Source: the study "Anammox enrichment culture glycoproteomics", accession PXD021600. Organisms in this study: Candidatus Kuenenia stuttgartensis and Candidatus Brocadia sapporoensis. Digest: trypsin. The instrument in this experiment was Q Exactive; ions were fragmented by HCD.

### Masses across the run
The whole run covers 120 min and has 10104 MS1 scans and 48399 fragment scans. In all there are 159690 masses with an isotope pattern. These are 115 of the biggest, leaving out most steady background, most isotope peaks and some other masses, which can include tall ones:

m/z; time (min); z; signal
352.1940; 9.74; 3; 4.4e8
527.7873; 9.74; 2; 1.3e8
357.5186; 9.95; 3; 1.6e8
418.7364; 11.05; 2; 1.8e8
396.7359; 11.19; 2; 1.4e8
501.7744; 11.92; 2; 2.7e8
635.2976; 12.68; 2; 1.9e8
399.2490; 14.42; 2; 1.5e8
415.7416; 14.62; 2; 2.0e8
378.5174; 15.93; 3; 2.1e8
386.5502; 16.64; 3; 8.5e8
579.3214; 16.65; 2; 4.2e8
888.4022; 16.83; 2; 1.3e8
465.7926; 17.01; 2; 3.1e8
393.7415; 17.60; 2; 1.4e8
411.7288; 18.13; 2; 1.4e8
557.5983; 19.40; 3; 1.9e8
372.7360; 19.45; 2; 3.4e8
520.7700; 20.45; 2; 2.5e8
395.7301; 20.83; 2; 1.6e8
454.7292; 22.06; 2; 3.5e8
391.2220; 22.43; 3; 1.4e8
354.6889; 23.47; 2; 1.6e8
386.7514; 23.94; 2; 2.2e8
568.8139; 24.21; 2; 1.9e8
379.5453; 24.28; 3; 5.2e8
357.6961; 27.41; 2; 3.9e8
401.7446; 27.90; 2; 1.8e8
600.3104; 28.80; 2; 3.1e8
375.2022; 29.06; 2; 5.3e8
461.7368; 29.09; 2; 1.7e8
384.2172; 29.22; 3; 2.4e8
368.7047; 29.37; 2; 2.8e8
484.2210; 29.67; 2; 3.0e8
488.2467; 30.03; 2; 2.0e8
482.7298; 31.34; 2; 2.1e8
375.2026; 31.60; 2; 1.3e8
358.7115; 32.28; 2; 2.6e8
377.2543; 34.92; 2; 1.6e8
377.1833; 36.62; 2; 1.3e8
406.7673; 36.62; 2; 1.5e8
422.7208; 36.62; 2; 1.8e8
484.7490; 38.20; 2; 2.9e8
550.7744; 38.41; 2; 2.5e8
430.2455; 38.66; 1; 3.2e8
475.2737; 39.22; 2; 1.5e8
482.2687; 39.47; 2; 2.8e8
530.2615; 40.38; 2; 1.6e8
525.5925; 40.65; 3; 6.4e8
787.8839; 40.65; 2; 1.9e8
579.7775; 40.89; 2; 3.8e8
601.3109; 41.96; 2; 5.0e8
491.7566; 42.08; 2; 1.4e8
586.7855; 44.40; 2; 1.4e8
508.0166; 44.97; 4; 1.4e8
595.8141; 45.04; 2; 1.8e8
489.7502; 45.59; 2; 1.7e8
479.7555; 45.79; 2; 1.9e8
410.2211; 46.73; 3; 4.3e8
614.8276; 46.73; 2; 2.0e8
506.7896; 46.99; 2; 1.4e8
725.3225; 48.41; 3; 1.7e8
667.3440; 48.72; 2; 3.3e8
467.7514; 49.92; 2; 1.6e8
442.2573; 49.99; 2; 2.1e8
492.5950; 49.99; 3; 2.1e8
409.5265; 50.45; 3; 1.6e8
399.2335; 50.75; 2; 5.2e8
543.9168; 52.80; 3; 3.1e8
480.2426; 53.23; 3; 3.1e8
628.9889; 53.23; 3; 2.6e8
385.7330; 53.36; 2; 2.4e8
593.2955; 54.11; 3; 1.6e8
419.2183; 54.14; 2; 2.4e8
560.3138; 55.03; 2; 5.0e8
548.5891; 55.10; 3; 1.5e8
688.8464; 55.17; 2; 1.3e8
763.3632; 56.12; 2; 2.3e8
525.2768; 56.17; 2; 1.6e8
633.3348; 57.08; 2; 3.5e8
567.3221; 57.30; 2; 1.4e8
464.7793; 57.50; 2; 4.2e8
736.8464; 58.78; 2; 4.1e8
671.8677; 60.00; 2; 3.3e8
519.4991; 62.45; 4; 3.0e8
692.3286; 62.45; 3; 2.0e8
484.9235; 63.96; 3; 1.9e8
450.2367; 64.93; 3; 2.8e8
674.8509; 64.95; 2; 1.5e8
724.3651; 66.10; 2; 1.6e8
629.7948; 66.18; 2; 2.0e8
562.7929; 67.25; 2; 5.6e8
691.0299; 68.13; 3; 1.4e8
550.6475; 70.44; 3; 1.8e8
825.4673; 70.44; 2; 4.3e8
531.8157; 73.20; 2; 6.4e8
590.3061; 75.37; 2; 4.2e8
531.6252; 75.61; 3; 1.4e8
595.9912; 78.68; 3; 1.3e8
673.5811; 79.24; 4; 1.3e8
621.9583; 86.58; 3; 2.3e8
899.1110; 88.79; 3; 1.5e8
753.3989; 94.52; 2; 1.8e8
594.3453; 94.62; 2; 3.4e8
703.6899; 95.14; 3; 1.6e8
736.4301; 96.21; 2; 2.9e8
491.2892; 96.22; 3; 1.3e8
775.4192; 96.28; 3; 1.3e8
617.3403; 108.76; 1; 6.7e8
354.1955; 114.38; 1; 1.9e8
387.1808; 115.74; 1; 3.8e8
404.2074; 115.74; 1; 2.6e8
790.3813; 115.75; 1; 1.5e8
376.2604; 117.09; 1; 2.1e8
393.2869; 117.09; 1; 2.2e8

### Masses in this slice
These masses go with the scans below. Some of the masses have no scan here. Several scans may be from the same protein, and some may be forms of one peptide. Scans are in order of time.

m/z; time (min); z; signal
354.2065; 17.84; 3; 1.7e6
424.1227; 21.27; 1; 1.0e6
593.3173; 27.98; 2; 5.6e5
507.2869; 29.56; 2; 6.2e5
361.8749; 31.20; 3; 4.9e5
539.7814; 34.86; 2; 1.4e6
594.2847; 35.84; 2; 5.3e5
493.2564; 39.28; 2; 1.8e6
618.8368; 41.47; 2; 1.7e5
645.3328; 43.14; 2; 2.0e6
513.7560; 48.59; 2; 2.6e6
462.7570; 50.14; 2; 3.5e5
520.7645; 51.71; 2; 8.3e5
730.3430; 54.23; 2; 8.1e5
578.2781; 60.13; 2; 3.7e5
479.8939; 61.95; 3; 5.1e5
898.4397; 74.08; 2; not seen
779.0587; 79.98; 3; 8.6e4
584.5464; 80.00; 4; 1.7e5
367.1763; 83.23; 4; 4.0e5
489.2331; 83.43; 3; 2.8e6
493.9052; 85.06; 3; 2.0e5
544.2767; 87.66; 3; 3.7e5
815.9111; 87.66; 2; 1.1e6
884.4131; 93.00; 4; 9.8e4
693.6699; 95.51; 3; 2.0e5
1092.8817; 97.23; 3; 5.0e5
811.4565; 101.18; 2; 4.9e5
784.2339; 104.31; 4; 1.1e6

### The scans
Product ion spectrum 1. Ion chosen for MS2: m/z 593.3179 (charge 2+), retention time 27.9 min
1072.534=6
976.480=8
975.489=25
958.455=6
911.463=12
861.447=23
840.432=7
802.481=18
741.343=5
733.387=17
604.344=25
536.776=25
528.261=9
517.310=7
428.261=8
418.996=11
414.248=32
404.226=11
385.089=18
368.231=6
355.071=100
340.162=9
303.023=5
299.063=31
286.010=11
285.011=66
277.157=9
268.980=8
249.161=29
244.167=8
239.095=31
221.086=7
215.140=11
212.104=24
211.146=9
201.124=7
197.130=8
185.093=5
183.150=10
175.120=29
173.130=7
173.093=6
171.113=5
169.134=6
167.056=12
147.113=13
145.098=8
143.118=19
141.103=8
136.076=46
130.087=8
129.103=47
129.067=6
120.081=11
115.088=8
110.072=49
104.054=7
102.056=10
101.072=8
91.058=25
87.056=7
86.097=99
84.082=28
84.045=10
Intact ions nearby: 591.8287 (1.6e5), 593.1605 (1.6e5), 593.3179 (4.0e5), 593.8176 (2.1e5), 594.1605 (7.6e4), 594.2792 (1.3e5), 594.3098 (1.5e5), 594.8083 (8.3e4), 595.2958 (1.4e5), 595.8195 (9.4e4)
Candidates, best first:
  IPNQESIQTR [near certain]
Peak identities:
84.05: imm. E-H2O
86.10: imm. L/I
87.06: imm. N
101.07: imm. Q
102.06: imm. E
175.12: y1
183.15: a2
211.15: b2
340.16: internal PNQ
404.23: y3
517.31: y4
528.26: y9-NH3++
536.78: y9++
604.34: y5
733.39: y6
861.45: y7
958.46: y8-NH3
975.49: y8
1072.53: y9

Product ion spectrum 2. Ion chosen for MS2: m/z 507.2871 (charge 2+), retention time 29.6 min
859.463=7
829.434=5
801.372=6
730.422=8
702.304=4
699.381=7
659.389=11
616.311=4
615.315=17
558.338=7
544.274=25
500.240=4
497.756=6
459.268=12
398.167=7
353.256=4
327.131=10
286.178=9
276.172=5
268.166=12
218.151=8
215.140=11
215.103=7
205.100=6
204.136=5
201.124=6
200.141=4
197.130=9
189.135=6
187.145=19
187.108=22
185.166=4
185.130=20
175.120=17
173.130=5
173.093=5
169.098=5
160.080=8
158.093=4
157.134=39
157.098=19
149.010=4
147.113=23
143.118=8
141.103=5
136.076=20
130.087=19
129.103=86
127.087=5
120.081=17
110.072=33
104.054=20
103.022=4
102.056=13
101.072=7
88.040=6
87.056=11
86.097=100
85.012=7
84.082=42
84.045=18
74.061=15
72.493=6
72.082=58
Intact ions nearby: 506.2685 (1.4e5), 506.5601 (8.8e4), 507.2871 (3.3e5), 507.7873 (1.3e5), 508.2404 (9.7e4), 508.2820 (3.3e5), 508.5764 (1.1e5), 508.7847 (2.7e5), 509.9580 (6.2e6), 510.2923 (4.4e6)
Candidates, best first:
  ALTLAPNDAK [near certain]
Peak identities:
74.06: imm. T
84.08: imm. K-NH3
86.10: imm. L/I
87.06: imm. N
88.04: imm. D
129.10: y1-H2O
130.09: y1-NH3
147.11: y1
157.13: a2
185.13: b2
200.14: y2-H2O
201.12: y2-NH3
218.15: y2
268.17: b3-H2O
286.18: b3
327.13: internal PND
398.17: internal APND
544.27: y5
615.32: y6

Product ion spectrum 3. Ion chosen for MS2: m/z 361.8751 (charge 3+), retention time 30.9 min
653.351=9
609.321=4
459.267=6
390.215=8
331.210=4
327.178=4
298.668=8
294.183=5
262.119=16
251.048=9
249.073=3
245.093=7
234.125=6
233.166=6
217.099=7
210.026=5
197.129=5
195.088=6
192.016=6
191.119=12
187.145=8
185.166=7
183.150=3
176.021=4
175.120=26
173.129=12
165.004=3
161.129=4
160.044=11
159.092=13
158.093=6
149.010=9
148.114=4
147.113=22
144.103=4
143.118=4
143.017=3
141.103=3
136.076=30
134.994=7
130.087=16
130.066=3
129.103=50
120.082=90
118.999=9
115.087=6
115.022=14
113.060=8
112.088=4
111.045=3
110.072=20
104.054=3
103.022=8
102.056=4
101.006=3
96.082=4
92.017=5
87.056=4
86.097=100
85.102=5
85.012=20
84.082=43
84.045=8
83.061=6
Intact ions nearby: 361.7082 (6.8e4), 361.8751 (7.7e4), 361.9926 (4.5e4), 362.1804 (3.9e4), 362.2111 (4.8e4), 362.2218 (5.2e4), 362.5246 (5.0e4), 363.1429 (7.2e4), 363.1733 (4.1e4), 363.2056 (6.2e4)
Candidates, best first:
  AFLVGHGNIR [very likely]
Peak identities:
86.10: imm. L/I
87.06: imm. N
110.07: imm. H
112.09: imm. R-NH3
120.08: imm. F
158.09: y1-NH3
175.12: y1
191.12: a2
298.67: y5++
327.18: y6++
459.27: y4
653.35: y6

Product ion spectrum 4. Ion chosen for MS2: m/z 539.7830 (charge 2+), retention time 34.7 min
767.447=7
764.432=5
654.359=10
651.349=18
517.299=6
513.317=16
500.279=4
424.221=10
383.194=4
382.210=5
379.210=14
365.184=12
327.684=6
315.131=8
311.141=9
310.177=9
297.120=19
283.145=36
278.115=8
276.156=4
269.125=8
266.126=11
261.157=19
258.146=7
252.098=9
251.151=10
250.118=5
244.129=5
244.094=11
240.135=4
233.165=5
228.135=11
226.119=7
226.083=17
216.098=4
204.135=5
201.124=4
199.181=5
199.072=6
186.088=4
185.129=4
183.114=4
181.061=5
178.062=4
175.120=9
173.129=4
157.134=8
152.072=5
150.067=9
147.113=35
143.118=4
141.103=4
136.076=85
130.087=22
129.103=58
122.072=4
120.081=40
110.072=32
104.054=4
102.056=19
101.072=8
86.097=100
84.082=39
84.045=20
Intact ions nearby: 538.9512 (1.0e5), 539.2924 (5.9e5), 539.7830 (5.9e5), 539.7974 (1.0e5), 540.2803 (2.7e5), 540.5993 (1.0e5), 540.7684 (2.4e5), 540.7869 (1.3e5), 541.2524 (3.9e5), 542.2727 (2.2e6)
Candidates, best first:
  ENAILNYNK [very likely]
Peak identities:
84.05: imm. E-H2O
84.08: imm. K-NH3
86.10: imm. L/I
102.06: a1
129.10: y1-H2O
130.09: y1-NH3
136.08: imm. Y
147.11: y1
157.13: internal AI-CO
185.13: internal AI
186.09: internal NA
216.10: a2
226.08: b2-H2O
228.14: internal LN
244.09: b2
244.13: y2-NH3
250.12: internal NY-CO
261.16: y2
278.12: internal NY
297.12: b3-H2O
315.13: b3
424.22: y3
651.35: y5
764.43: y6

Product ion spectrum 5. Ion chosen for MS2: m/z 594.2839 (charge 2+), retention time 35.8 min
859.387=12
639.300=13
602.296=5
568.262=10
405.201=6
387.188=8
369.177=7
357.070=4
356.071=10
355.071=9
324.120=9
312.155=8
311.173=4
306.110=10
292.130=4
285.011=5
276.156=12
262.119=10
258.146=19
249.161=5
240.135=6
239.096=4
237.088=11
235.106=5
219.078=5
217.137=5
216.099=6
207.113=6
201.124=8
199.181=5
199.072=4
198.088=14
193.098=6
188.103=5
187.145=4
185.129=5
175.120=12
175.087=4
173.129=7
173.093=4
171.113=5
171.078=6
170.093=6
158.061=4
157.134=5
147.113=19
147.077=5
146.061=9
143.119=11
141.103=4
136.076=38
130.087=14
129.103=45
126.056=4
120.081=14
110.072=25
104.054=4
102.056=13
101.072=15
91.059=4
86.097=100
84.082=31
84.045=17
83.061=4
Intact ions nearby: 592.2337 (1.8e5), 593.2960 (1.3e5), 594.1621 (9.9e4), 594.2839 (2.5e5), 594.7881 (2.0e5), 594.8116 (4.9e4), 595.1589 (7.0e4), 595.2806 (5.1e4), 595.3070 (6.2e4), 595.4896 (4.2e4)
Candidates, best first:
  QSLGYAYEEK [near certain]
Peak identities:
84.05: imm. E-H2O
84.08: imm. K-NH3
86.10: imm. L/I
101.07: a1
102.06: imm. E
129.10: y1-H2O
130.09: y1-NH3
136.08: imm. Y
143.12: internal LG-CO
147.11: y1
171.11: internal LG
173.13: internal SL-CO
188.10: a2
198.09: b2-H2O
199.07: b2-NH3
201.12: internal SL
207.11: internal YA-CO
216.10: b2
235.11: internal YA
258.15: y2-H2O
276.16: y2
292.13: internal GYA
311.17: b3-H2O
312.16: b3-NH3
369.18: b4-NH3
387.19: y3-H2O
405.20: y3
568.26: y4
602.30: b6-H2O
639.30: y5
859.39: y7

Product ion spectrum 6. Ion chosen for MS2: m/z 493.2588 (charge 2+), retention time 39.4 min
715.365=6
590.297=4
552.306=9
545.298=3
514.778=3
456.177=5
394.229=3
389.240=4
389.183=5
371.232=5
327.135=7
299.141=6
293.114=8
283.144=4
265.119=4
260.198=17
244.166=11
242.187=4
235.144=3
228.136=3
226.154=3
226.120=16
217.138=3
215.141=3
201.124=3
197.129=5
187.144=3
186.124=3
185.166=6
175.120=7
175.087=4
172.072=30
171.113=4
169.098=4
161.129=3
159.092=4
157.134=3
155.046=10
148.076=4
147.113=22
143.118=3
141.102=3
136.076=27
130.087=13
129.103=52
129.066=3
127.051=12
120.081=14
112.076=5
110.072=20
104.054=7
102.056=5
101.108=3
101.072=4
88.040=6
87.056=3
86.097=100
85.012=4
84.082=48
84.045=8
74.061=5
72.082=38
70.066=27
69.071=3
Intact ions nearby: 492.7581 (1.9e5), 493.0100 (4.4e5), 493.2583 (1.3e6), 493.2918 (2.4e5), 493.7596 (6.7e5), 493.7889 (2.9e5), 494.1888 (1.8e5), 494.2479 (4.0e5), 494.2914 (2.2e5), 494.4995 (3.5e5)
Candidates, best first:
  GNVYYELK [very likely]
Peak identities:
72.08: imm. V
84.05: imm. E-H2O
84.08: imm. K-NH3
86.10: imm. L/I
87.06: imm. N
101.11: imm. K
102.06: imm. E
129.10: y1-H2O
130.09: y1-NH3
136.08: imm. Y
147.11: y1
155.05: b2-NH3
172.07: b2
242.19: y2-H2O
260.20: y2
265.12: internal YE-CO
293.11: internal YE
299.14: internal YY-CO
327.14: internal YY
371.23: y3-H2O
389.24: y3
456.18: internal YYE
552.31: y4
715.37: y5

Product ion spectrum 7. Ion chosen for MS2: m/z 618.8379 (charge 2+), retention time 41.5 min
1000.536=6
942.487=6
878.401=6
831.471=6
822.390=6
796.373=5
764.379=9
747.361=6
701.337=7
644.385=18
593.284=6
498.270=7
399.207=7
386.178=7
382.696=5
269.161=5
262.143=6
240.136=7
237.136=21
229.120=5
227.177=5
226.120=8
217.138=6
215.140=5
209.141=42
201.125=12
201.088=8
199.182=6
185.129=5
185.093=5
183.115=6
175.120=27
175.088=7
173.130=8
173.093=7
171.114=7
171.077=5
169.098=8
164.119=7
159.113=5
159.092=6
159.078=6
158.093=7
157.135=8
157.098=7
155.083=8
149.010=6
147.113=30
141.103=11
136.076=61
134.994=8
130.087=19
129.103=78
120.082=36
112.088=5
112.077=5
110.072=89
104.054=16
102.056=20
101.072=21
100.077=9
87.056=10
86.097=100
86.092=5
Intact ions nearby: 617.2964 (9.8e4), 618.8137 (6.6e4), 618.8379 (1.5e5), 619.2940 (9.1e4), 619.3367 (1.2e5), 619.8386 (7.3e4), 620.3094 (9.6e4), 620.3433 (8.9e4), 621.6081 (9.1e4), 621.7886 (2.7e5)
Candidates, best first:
  HVGAPMPGMIVK [very likely]
Peak identities:
86.10: imm. L/I
104.05: imm. M
110.07: imm. H
129.10: y1-H2O
130.09: y1-NH3
147.11: y1
209.14: a2
226.12: internal GAP
237.14: b2
399.21: internal PGMI
593.28: b6
644.39: y6
747.36: b8
878.40: b9
1000.54: y10

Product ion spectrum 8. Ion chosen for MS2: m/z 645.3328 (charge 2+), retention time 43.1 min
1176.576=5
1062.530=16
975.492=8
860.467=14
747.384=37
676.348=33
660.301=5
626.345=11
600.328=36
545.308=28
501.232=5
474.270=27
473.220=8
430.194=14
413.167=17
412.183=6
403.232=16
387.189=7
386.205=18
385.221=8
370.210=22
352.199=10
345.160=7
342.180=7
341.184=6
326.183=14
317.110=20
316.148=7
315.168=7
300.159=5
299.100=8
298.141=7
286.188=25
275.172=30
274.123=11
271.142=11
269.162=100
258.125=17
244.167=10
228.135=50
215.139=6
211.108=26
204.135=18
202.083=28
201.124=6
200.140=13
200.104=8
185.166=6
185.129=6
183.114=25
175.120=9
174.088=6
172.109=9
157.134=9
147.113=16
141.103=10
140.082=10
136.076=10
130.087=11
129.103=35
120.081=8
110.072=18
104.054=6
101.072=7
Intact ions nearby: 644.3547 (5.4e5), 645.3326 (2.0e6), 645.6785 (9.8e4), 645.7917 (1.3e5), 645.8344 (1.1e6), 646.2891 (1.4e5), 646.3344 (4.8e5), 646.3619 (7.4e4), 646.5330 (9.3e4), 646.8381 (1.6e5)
Candidates, best first:
  INSDLAMAAQAGK [near certain]
Peak identities:
101.07: imm. Q
104.05: imm. M
129.10: y1-H2O
130.09: y1-NH3
147.11: y1
157.13: internal LA-CO
172.11: internal AQ-CO
174.09: internal NS-CO
185.13: internal LA
200.10: internal AQ
200.14: a2
202.08: internal NS
204.14: y2
211.11: b2-NH3
228.14: b2
271.14: internal AAQ
274.12: internal AMA
275.17: y3
298.14: b3-NH3
299.10: internal NSD-H2O
300.16: internal DLA
315.17: b3
317.11: internal NSD
342.18: internal AAQA
345.16: internal AMAA
385.22: y4-H2O
386.21: y4-NH3
387.19: internal SDLA
403.23: y4
412.18: b4-H2O
413.17: b4-NH3
430.19: b4
474.27: y5
545.31: y6
676.35: y7
747.38: y8
860.47: y9
975.49: y10
1062.53: y11
1176.58: y12

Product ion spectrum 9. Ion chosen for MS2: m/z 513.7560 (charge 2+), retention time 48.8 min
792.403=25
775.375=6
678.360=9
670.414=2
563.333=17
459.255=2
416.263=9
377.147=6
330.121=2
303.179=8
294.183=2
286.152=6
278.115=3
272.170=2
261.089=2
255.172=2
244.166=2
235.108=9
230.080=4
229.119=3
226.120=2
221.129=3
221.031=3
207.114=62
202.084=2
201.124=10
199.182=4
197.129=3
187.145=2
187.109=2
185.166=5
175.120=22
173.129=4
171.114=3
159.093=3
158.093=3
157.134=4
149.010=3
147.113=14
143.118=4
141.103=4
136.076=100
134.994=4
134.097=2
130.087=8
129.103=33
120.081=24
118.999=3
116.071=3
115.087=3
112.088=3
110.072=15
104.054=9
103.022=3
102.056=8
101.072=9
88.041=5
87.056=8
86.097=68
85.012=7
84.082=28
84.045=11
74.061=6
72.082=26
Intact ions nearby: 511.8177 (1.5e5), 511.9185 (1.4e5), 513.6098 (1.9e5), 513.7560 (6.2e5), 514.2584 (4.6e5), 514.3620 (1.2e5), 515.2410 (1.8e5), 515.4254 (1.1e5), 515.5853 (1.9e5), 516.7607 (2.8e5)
Candidates, best first:
  AYNDFLQR [near certain]
Peak identities:
84.05: imm. Q-NH3
86.10: imm. L/I
87.06: imm. N
88.04: imm. D
101.07: imm. Q
112.09: imm. R-NH3
120.08: imm. F
136.08: imm. Y
158.09: y1-NH3
175.12: y1
202.08: internal ND-CO
207.11: a2
230.08: internal ND
235.11: b2
278.12: internal YN
286.15: y2-NH3
303.18: y2
377.15: internal NDF
416.26: y3
563.33: y4
678.36: y5
775.38: y6-NH3
792.40: y6

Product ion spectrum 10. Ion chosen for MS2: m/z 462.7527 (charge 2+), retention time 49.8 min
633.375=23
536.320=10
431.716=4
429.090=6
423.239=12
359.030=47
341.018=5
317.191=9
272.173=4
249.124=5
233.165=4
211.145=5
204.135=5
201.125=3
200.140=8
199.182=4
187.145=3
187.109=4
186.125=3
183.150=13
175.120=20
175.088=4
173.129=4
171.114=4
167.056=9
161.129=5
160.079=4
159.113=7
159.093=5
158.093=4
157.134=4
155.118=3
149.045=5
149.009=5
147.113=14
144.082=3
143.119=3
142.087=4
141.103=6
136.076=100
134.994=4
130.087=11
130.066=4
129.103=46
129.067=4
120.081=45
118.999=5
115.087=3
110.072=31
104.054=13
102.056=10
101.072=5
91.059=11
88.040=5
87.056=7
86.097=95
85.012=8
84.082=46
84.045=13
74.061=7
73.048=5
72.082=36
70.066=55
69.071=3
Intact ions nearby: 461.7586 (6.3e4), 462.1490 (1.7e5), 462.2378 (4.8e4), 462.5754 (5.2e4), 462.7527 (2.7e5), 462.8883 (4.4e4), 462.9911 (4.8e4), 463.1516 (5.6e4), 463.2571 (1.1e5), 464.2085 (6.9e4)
Candidates, best first:
  AGYPITFR [likely]
Peak identities:
70.07: imm. P
74.06: imm. T
86.10: imm. L/I
101.07: a2
120.08: imm. F
129.07: b2
136.08: imm. Y
158.09: y1-NH3
175.12: y1
183.15: internal PI-CO
211.15: internal PI
249.12: internal TF
317.19: y5++
423.24: y3
536.32: y4
633.38: y5

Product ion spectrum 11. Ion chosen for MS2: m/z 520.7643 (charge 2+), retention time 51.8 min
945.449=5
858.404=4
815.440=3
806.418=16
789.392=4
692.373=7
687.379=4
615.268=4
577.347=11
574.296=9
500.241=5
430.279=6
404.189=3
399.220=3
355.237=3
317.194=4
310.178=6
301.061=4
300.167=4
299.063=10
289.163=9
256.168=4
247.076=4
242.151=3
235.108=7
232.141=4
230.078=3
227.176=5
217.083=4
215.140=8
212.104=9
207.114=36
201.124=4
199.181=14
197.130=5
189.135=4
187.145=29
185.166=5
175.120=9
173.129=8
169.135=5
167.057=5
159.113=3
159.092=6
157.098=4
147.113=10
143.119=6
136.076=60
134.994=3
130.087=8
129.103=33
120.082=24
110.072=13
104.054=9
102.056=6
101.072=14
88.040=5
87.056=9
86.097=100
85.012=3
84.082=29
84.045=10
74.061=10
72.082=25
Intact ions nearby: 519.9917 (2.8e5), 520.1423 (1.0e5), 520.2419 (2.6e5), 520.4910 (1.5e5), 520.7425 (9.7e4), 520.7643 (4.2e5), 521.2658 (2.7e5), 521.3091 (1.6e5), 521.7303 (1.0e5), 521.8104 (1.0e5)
Against scan 9, the neutral mass is about 14.02 Da heavier. Recurring here: scan 9's b2. Moved by the same mass: scan 9's y1 to 189.14, y2 to 317.19, y3 to 430.28, y4 to 577.35, y5 to 692.37.
Candidates, best first:
  AYNDFLQR(+14.02) [likely]
Peak identities:
84.05: imm. Q-NH3
86.10: imm. L/I
87.06: imm. N
88.04: imm. D
101.07: imm. Q
120.08: imm. F
136.08: imm. Y
189.14: y1
207.11: a2
230.08: internal ND
235.11: b2
242.15: internal LQ
300.17: y2-NH3
317.19: y2
430.28: y3
577.35: y4
692.37: y5
789.39: y6-NH3
806.42: y6

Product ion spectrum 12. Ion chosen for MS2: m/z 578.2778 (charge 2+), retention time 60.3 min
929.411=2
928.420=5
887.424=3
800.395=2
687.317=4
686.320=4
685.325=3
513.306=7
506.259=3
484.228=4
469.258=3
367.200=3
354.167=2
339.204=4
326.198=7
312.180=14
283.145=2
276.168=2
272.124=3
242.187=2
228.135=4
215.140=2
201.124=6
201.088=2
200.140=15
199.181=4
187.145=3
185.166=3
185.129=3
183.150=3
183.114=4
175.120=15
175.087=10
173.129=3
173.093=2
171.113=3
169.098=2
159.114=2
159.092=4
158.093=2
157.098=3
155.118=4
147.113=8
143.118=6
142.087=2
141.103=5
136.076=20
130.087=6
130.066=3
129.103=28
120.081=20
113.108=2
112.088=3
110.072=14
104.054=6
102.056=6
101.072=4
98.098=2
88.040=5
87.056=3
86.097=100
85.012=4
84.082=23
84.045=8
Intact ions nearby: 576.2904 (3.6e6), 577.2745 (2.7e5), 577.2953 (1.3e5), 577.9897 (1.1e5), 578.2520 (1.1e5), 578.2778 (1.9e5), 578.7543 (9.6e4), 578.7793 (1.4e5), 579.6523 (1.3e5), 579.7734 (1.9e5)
Candidates, best first:
  NITNEDFFR [likely]
Peak identities:
84.05: imm. E-H2O
86.10: imm. L/I
87.06: a1
88.04: imm. D
102.06: imm. E
112.09: imm. R-NH3
120.08: imm. F
158.09: y1-NH3
175.12: y1
200.14: a2
228.14: b2
469.26: y3
928.42: y7

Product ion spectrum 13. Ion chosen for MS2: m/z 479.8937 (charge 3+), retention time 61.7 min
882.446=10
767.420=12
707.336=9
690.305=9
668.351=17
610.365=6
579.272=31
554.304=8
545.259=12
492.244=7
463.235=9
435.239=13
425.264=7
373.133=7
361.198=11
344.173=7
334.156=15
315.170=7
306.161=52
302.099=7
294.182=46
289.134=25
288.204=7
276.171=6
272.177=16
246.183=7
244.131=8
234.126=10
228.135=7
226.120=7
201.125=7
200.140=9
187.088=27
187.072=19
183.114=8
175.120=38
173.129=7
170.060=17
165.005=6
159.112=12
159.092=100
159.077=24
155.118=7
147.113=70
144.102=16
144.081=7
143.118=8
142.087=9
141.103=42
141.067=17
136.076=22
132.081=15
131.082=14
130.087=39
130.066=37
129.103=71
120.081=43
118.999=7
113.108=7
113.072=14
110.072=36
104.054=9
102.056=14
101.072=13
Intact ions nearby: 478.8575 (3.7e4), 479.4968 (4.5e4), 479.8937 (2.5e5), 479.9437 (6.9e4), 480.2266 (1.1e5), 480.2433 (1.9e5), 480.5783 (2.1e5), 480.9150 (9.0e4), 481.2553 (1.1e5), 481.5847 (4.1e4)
Candidates, best first:
  KDETAWQSMWR [near certain]
Peak identities:
101.07: imm. Q
102.06: imm. E
104.05: imm. M
159.09: imm. W
175.12: y1
187.09: b3++
226.12: b2-H2O
244.13: b2
344.17: y2-NH3
361.20: y2
492.24: y3
545.26: b5
579.27: y4
690.31: y5-NH3
707.34: y5
Another precursor seems to contribute: LWADADVNEHLR/3 at m/z 480.24, with y2 288.20, y3 425.26, y4 554.30, y5 668.35, y6 767.42, y7 882.45

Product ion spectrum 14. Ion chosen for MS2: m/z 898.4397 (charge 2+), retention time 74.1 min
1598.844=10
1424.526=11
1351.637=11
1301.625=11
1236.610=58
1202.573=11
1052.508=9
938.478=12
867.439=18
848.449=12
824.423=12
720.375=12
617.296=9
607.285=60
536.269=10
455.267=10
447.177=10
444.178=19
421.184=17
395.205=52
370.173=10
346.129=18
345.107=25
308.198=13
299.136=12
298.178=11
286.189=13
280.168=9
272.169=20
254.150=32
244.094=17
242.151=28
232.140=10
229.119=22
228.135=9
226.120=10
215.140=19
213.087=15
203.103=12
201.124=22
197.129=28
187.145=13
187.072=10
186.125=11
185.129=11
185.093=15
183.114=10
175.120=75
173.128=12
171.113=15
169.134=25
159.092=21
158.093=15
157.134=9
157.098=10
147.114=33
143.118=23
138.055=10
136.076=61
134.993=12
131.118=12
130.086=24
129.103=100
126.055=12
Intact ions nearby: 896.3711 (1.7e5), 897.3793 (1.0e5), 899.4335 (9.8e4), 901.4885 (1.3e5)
Candidates, best first:
  ITTEDPSNAFIPDYGR [very likely]
Peak identities:
136.08: imm. Y
158.09: y1-NH3
175.12: y1
187.15: a2
197.13: b2-H2O
215.14: b2
232.14: y2
298.18: b3-H2O
299.14: internal PSN
370.17: internal PSNA
395.21: y3
447.18: internal TTED
607.29: y5
720.38: y6
867.44: y7
938.48: y8
1052.51: y9
1236.61: y11
1351.64: y12

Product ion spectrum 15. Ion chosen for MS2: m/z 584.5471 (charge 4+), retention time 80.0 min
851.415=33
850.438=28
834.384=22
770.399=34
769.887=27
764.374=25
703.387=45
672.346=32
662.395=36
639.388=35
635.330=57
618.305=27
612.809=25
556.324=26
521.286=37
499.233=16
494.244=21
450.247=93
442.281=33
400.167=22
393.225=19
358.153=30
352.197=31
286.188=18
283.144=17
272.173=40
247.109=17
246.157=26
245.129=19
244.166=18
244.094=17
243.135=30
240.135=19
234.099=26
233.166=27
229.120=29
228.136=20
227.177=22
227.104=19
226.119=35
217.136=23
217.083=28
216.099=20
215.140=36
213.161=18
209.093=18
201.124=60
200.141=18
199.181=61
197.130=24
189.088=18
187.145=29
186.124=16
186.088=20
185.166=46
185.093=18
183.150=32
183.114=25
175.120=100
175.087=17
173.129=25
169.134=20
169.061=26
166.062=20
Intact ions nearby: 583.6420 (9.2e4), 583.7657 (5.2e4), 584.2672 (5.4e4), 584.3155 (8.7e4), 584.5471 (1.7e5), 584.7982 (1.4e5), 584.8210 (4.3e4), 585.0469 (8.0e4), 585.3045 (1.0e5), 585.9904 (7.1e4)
Candidates, best first:
  DKGIDAIHPGYGFLSENAGFAR [very likely]
Peak identities:
175.12: y1
226.12: b2-H2O
227.10: b2-NH3
246.16: y2
283.14: b3-H2O
393.23: y3
450.25: y4
494.24: b10-NH3++
521.29: y5
612.81: b12++
618.31: y6-NH3
635.33: y6
764.37: y7
834.38: y8-NH3
850.44: b8
851.42: y8

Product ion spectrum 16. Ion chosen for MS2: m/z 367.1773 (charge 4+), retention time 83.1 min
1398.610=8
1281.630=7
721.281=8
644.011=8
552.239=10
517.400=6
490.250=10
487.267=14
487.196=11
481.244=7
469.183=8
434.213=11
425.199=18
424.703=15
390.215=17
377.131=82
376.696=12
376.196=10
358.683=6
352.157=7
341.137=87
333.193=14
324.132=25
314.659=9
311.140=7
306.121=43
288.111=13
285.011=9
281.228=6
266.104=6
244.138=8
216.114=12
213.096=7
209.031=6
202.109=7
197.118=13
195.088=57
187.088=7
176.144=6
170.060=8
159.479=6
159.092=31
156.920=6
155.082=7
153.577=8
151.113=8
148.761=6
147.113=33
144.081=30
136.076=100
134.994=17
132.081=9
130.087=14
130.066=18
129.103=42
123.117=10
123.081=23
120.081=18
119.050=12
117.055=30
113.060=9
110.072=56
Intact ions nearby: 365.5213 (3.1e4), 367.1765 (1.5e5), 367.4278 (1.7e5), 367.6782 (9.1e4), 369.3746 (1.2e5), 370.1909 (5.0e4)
Candidates, best first:
  HGEYTDM(+15.99)LLGWK [near certain]
Peak identities:
110.07: imm. H
129.10: y1-H2O
130.09: y1-NH3
136.08: imm. Y
147.11: y1
159.09: imm. W
195.09: b2
306.12: b3-H2O
324.13: b3
333.19: y2
390.22: y3
469.18: b4-H2O
481.24: y8-H2O++
487.20: b4
490.25: y8++

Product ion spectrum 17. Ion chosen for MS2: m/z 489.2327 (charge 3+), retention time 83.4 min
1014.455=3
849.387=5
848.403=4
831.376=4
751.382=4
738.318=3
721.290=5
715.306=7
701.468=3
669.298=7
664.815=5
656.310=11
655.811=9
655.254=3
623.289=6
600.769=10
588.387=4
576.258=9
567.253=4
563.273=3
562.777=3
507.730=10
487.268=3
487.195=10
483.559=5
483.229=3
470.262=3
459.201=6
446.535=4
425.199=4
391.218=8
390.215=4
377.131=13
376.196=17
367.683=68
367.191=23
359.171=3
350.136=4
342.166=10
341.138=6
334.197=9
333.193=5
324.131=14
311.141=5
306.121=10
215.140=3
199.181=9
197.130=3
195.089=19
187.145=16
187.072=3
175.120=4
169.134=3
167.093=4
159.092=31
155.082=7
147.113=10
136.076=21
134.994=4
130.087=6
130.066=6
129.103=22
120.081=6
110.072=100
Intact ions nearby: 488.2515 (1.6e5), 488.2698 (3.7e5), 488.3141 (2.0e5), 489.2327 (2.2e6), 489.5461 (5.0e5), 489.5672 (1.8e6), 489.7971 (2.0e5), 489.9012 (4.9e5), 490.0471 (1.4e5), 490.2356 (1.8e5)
The same neutral mass as scan 16, in a different charge state and at about the same time. Recurring here: scan 16's b2, b3, b4, y1, y2 and y3.
Candidates, best first:
  HGEYTDM(+15.99)LLGWK [near certain]
Peak identities:
110.07: imm. H
129.10: y1-H2O
130.09: y1-NH3
136.08: imm. Y
147.11: y1
159.09: imm. W
167.09: a2
187.07: internal GE
195.09: b2
306.12: b3-H2O
324.13: b3
333.19: y2
350.14: internal GEY
390.22: y3
459.20: a4
483.23: precursor-H2O+++
483.56: precursor-NH3+++
487.20: b4
562.78: y9-H2O++
563.27: y9-NH3++
567.25: b10++
655.81: y11-H2O++
656.31: y11-H2O++ 13C
664.82: y11++

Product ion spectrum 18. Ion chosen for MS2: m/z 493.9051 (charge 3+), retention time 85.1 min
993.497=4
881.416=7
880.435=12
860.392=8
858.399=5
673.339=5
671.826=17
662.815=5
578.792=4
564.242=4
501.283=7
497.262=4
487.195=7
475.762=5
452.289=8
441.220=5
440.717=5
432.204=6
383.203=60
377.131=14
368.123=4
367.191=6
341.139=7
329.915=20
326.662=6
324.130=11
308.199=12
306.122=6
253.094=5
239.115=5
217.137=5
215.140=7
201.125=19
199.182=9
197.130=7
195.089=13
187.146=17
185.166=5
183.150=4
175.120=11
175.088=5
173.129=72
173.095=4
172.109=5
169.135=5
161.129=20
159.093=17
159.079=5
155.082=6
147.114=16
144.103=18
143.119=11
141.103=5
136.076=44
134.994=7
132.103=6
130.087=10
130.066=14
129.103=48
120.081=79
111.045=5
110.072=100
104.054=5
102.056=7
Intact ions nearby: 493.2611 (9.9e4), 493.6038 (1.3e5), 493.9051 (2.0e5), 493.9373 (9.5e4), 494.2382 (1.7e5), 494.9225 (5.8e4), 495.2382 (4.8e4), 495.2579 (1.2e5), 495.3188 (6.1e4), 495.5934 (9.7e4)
Candidates, best first: unknown

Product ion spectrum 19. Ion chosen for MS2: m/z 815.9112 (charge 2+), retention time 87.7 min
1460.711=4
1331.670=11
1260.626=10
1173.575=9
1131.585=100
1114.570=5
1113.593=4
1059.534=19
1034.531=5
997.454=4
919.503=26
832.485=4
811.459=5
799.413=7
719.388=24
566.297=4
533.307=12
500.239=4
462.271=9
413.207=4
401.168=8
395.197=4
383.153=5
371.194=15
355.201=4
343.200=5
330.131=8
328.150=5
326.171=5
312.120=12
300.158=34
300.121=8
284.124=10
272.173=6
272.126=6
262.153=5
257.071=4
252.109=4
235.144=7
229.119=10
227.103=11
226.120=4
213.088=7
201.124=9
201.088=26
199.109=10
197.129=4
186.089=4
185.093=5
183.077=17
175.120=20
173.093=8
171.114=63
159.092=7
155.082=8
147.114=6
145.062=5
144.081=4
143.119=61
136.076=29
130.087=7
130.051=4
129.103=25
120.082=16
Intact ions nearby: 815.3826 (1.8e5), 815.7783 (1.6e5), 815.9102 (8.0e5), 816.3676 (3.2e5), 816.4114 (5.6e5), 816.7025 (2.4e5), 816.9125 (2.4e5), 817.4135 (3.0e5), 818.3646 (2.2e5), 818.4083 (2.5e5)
Candidates, best first:
  AVEAEPDSIWASLSR [near certain]
Peak identities:
143.12: a2
159.09: imm. W
171.11: b2
173.09: internal EA-CO
175.12: y1
183.08: internal EA-H2O
185.09: internal PD-CO
199.11: internal EP-CO
201.09: internal EA
201.12: internal SI
213.09: internal PD
227.10: internal EP
229.12: internal VE
262.15: y2
300.12: internal PDS
300.16: b3
312.12: internal EAE-H2O
330.13: internal EAE
343.20: a4
371.19: b4
413.21: internal PDSI
462.27: y4
500.24: b5
533.31: y5
566.30: y10++
719.39: y6
919.50: y8
1034.53: y9
1131.59: y10
1260.63: y11
1331.67: y12
1460.71: y13

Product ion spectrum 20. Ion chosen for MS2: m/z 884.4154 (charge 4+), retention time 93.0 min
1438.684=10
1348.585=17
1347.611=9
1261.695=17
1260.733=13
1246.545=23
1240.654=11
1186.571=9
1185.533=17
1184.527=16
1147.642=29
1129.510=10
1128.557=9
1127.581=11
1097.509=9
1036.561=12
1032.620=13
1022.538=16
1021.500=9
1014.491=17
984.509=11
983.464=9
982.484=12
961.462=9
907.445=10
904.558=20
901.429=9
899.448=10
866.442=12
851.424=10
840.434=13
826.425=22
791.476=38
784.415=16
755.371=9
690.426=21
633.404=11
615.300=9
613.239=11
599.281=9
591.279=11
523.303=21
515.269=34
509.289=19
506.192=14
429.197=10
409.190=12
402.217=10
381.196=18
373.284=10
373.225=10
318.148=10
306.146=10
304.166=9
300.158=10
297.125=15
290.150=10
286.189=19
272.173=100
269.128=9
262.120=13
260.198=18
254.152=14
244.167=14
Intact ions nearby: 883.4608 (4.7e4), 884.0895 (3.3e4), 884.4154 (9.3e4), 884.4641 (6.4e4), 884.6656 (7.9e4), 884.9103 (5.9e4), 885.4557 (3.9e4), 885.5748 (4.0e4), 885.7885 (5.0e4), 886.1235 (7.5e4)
Candidates, best first: no peptide assigned

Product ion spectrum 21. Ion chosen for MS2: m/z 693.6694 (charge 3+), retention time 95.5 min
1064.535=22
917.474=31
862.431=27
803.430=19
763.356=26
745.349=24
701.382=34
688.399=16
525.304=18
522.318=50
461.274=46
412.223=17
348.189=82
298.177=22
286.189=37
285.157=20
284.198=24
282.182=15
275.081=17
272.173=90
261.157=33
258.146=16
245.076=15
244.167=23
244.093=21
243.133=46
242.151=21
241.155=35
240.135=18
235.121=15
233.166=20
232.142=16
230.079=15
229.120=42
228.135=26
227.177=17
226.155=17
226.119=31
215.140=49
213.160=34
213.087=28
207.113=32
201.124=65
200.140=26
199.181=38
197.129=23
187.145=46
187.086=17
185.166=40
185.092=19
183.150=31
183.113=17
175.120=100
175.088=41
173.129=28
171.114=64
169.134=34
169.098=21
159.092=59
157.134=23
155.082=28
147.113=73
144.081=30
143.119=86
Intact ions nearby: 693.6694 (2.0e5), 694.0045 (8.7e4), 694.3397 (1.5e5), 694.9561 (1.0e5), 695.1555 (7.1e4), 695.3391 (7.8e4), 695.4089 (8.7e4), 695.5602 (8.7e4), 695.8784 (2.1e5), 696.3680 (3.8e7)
Candidates, best first:
  GLLEEAC(+57.02)NQFNDNLLSNK [near certain]
Peak identities:
143.12: a2
147.11: y1
171.11: b2
261.16: y2
284.20: b3
348.19: y3
461.27: y4
688.40: y6
803.43: y7
917.47: y8
1064.54: y9

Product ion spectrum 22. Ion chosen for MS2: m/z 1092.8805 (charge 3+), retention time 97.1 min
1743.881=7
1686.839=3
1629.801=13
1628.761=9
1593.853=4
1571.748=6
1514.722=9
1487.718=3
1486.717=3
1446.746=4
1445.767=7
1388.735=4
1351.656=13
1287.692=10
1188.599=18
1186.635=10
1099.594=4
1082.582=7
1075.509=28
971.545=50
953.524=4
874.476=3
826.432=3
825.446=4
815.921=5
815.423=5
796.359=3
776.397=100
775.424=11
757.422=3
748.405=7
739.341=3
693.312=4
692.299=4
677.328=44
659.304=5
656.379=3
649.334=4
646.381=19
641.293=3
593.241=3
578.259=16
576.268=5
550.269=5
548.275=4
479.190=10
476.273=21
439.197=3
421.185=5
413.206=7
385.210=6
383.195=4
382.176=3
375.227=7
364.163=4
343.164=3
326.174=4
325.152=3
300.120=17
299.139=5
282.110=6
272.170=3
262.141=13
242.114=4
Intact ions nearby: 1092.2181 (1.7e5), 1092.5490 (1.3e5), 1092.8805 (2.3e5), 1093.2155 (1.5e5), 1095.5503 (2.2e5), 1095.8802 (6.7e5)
Candidates, best first: not identified

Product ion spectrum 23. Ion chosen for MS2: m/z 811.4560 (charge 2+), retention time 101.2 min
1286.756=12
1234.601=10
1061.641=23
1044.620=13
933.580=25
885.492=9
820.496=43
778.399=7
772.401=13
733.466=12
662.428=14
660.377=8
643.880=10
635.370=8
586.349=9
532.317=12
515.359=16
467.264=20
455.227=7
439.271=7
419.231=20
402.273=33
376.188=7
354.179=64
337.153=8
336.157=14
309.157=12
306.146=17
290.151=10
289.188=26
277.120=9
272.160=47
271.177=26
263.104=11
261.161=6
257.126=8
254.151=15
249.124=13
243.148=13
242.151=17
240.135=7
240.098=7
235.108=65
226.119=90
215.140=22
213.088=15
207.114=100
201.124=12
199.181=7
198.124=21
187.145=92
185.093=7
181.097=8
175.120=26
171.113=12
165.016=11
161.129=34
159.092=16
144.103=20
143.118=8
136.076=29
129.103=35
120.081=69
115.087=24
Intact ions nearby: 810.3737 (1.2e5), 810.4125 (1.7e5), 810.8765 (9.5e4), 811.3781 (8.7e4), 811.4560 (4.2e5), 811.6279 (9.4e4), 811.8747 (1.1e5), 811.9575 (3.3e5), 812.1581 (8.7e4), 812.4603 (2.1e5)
Candidates, best first: unidentified

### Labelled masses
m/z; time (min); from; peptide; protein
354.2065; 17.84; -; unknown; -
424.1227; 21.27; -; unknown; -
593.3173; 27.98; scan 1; IPNQESIQTR; pyc
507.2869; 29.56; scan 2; ALTLAPNDAK; Uncharacterized protein (Q1Q0G2)
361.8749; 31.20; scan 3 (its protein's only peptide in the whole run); AFLVGHGNIR; dan (rests on one peptide)
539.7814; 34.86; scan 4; ENAILNYNK; Uncharacterized protein (Q1Q690)
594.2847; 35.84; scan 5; QSLGYAYEEK; Uncharacterized protein (Q1Q690)
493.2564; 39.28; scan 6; GNVYYELK; Uncharacterized protein (Q1Q690)
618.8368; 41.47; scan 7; HVGAPMPGMIVK; pyc
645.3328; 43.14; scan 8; INSDLAMAAQAGK; Uncharacterized protein (Q1Q690)
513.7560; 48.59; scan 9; AYNDFLQR; Uncharacterized protein (Q1Q690)
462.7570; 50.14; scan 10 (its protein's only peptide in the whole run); AGYPITFR (uncertain); arsB, if the peptide is right (rests on one peptide)
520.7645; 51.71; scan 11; AYNDFLQR(+14.02) (uncertain); Uncharacterized protein (Q1Q690), if the peptide is right
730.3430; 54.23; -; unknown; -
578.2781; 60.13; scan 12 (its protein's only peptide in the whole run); NITNEDFFR (uncertain); Conserved hypothetical iron sulfur protein (Q1PZX6), if the peptide is right (rests on one peptide)
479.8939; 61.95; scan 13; KDETAWQSMWR; Uncharacterized protein (Q1Q690)
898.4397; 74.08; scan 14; ITTEDPSNAFIPDYGR; pyc
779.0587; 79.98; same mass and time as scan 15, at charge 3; DKGIDAIHPGYGFLSENAGFAR; pyc
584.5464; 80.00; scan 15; DKGIDAIHPGYGFLSENAGFAR; pyc
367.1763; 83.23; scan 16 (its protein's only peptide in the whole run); HGEYTDM(+15.99)LLGWK; Hydroxylamine oxidoreductase (A0A1V6LZS2) (rests on one peptide)
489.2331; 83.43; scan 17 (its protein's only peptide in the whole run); HGEYTDM(+15.99)LLGWK; Hydroxylamine oxidoreductase (A0A1V6LZS2) (rests on one peptide)
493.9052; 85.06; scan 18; unknown; -
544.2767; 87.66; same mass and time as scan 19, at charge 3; AVEAEPDSIWASLSR; Uncharacterized protein (Q1Q690)
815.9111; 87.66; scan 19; AVEAEPDSIWASLSR; Uncharacterized protein (Q1Q690)
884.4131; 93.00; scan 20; unknown; -
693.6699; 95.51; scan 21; GLLEEAC(+57.02)NQFNDNLLSNK; Uncharacterized protein (Q1Q690)
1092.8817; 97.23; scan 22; unknown; -
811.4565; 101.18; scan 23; unknown; -
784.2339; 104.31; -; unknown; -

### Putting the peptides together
- Scans 1, 7, 14 and 15: 4 peptides of Pyruvate carboxylase (pyc, Q1PYJ2, Kuenenia stuttgartiensis). These scans cover residues 77-98, 334-343, 351-366 and 1082-1093 of its 1149 residues.
- Scans 4, 5, 6, 8, 9, 13, 19 and 21: 8 peptides of Uncharacterized protein (kuste2346, Q1Q690, Kuenenia stuttgartiensis). These scans cover residues 51-74, 111-118, 126-133, 145-172 and 194-217 of its 224 residues. Scan 11 may belong here too.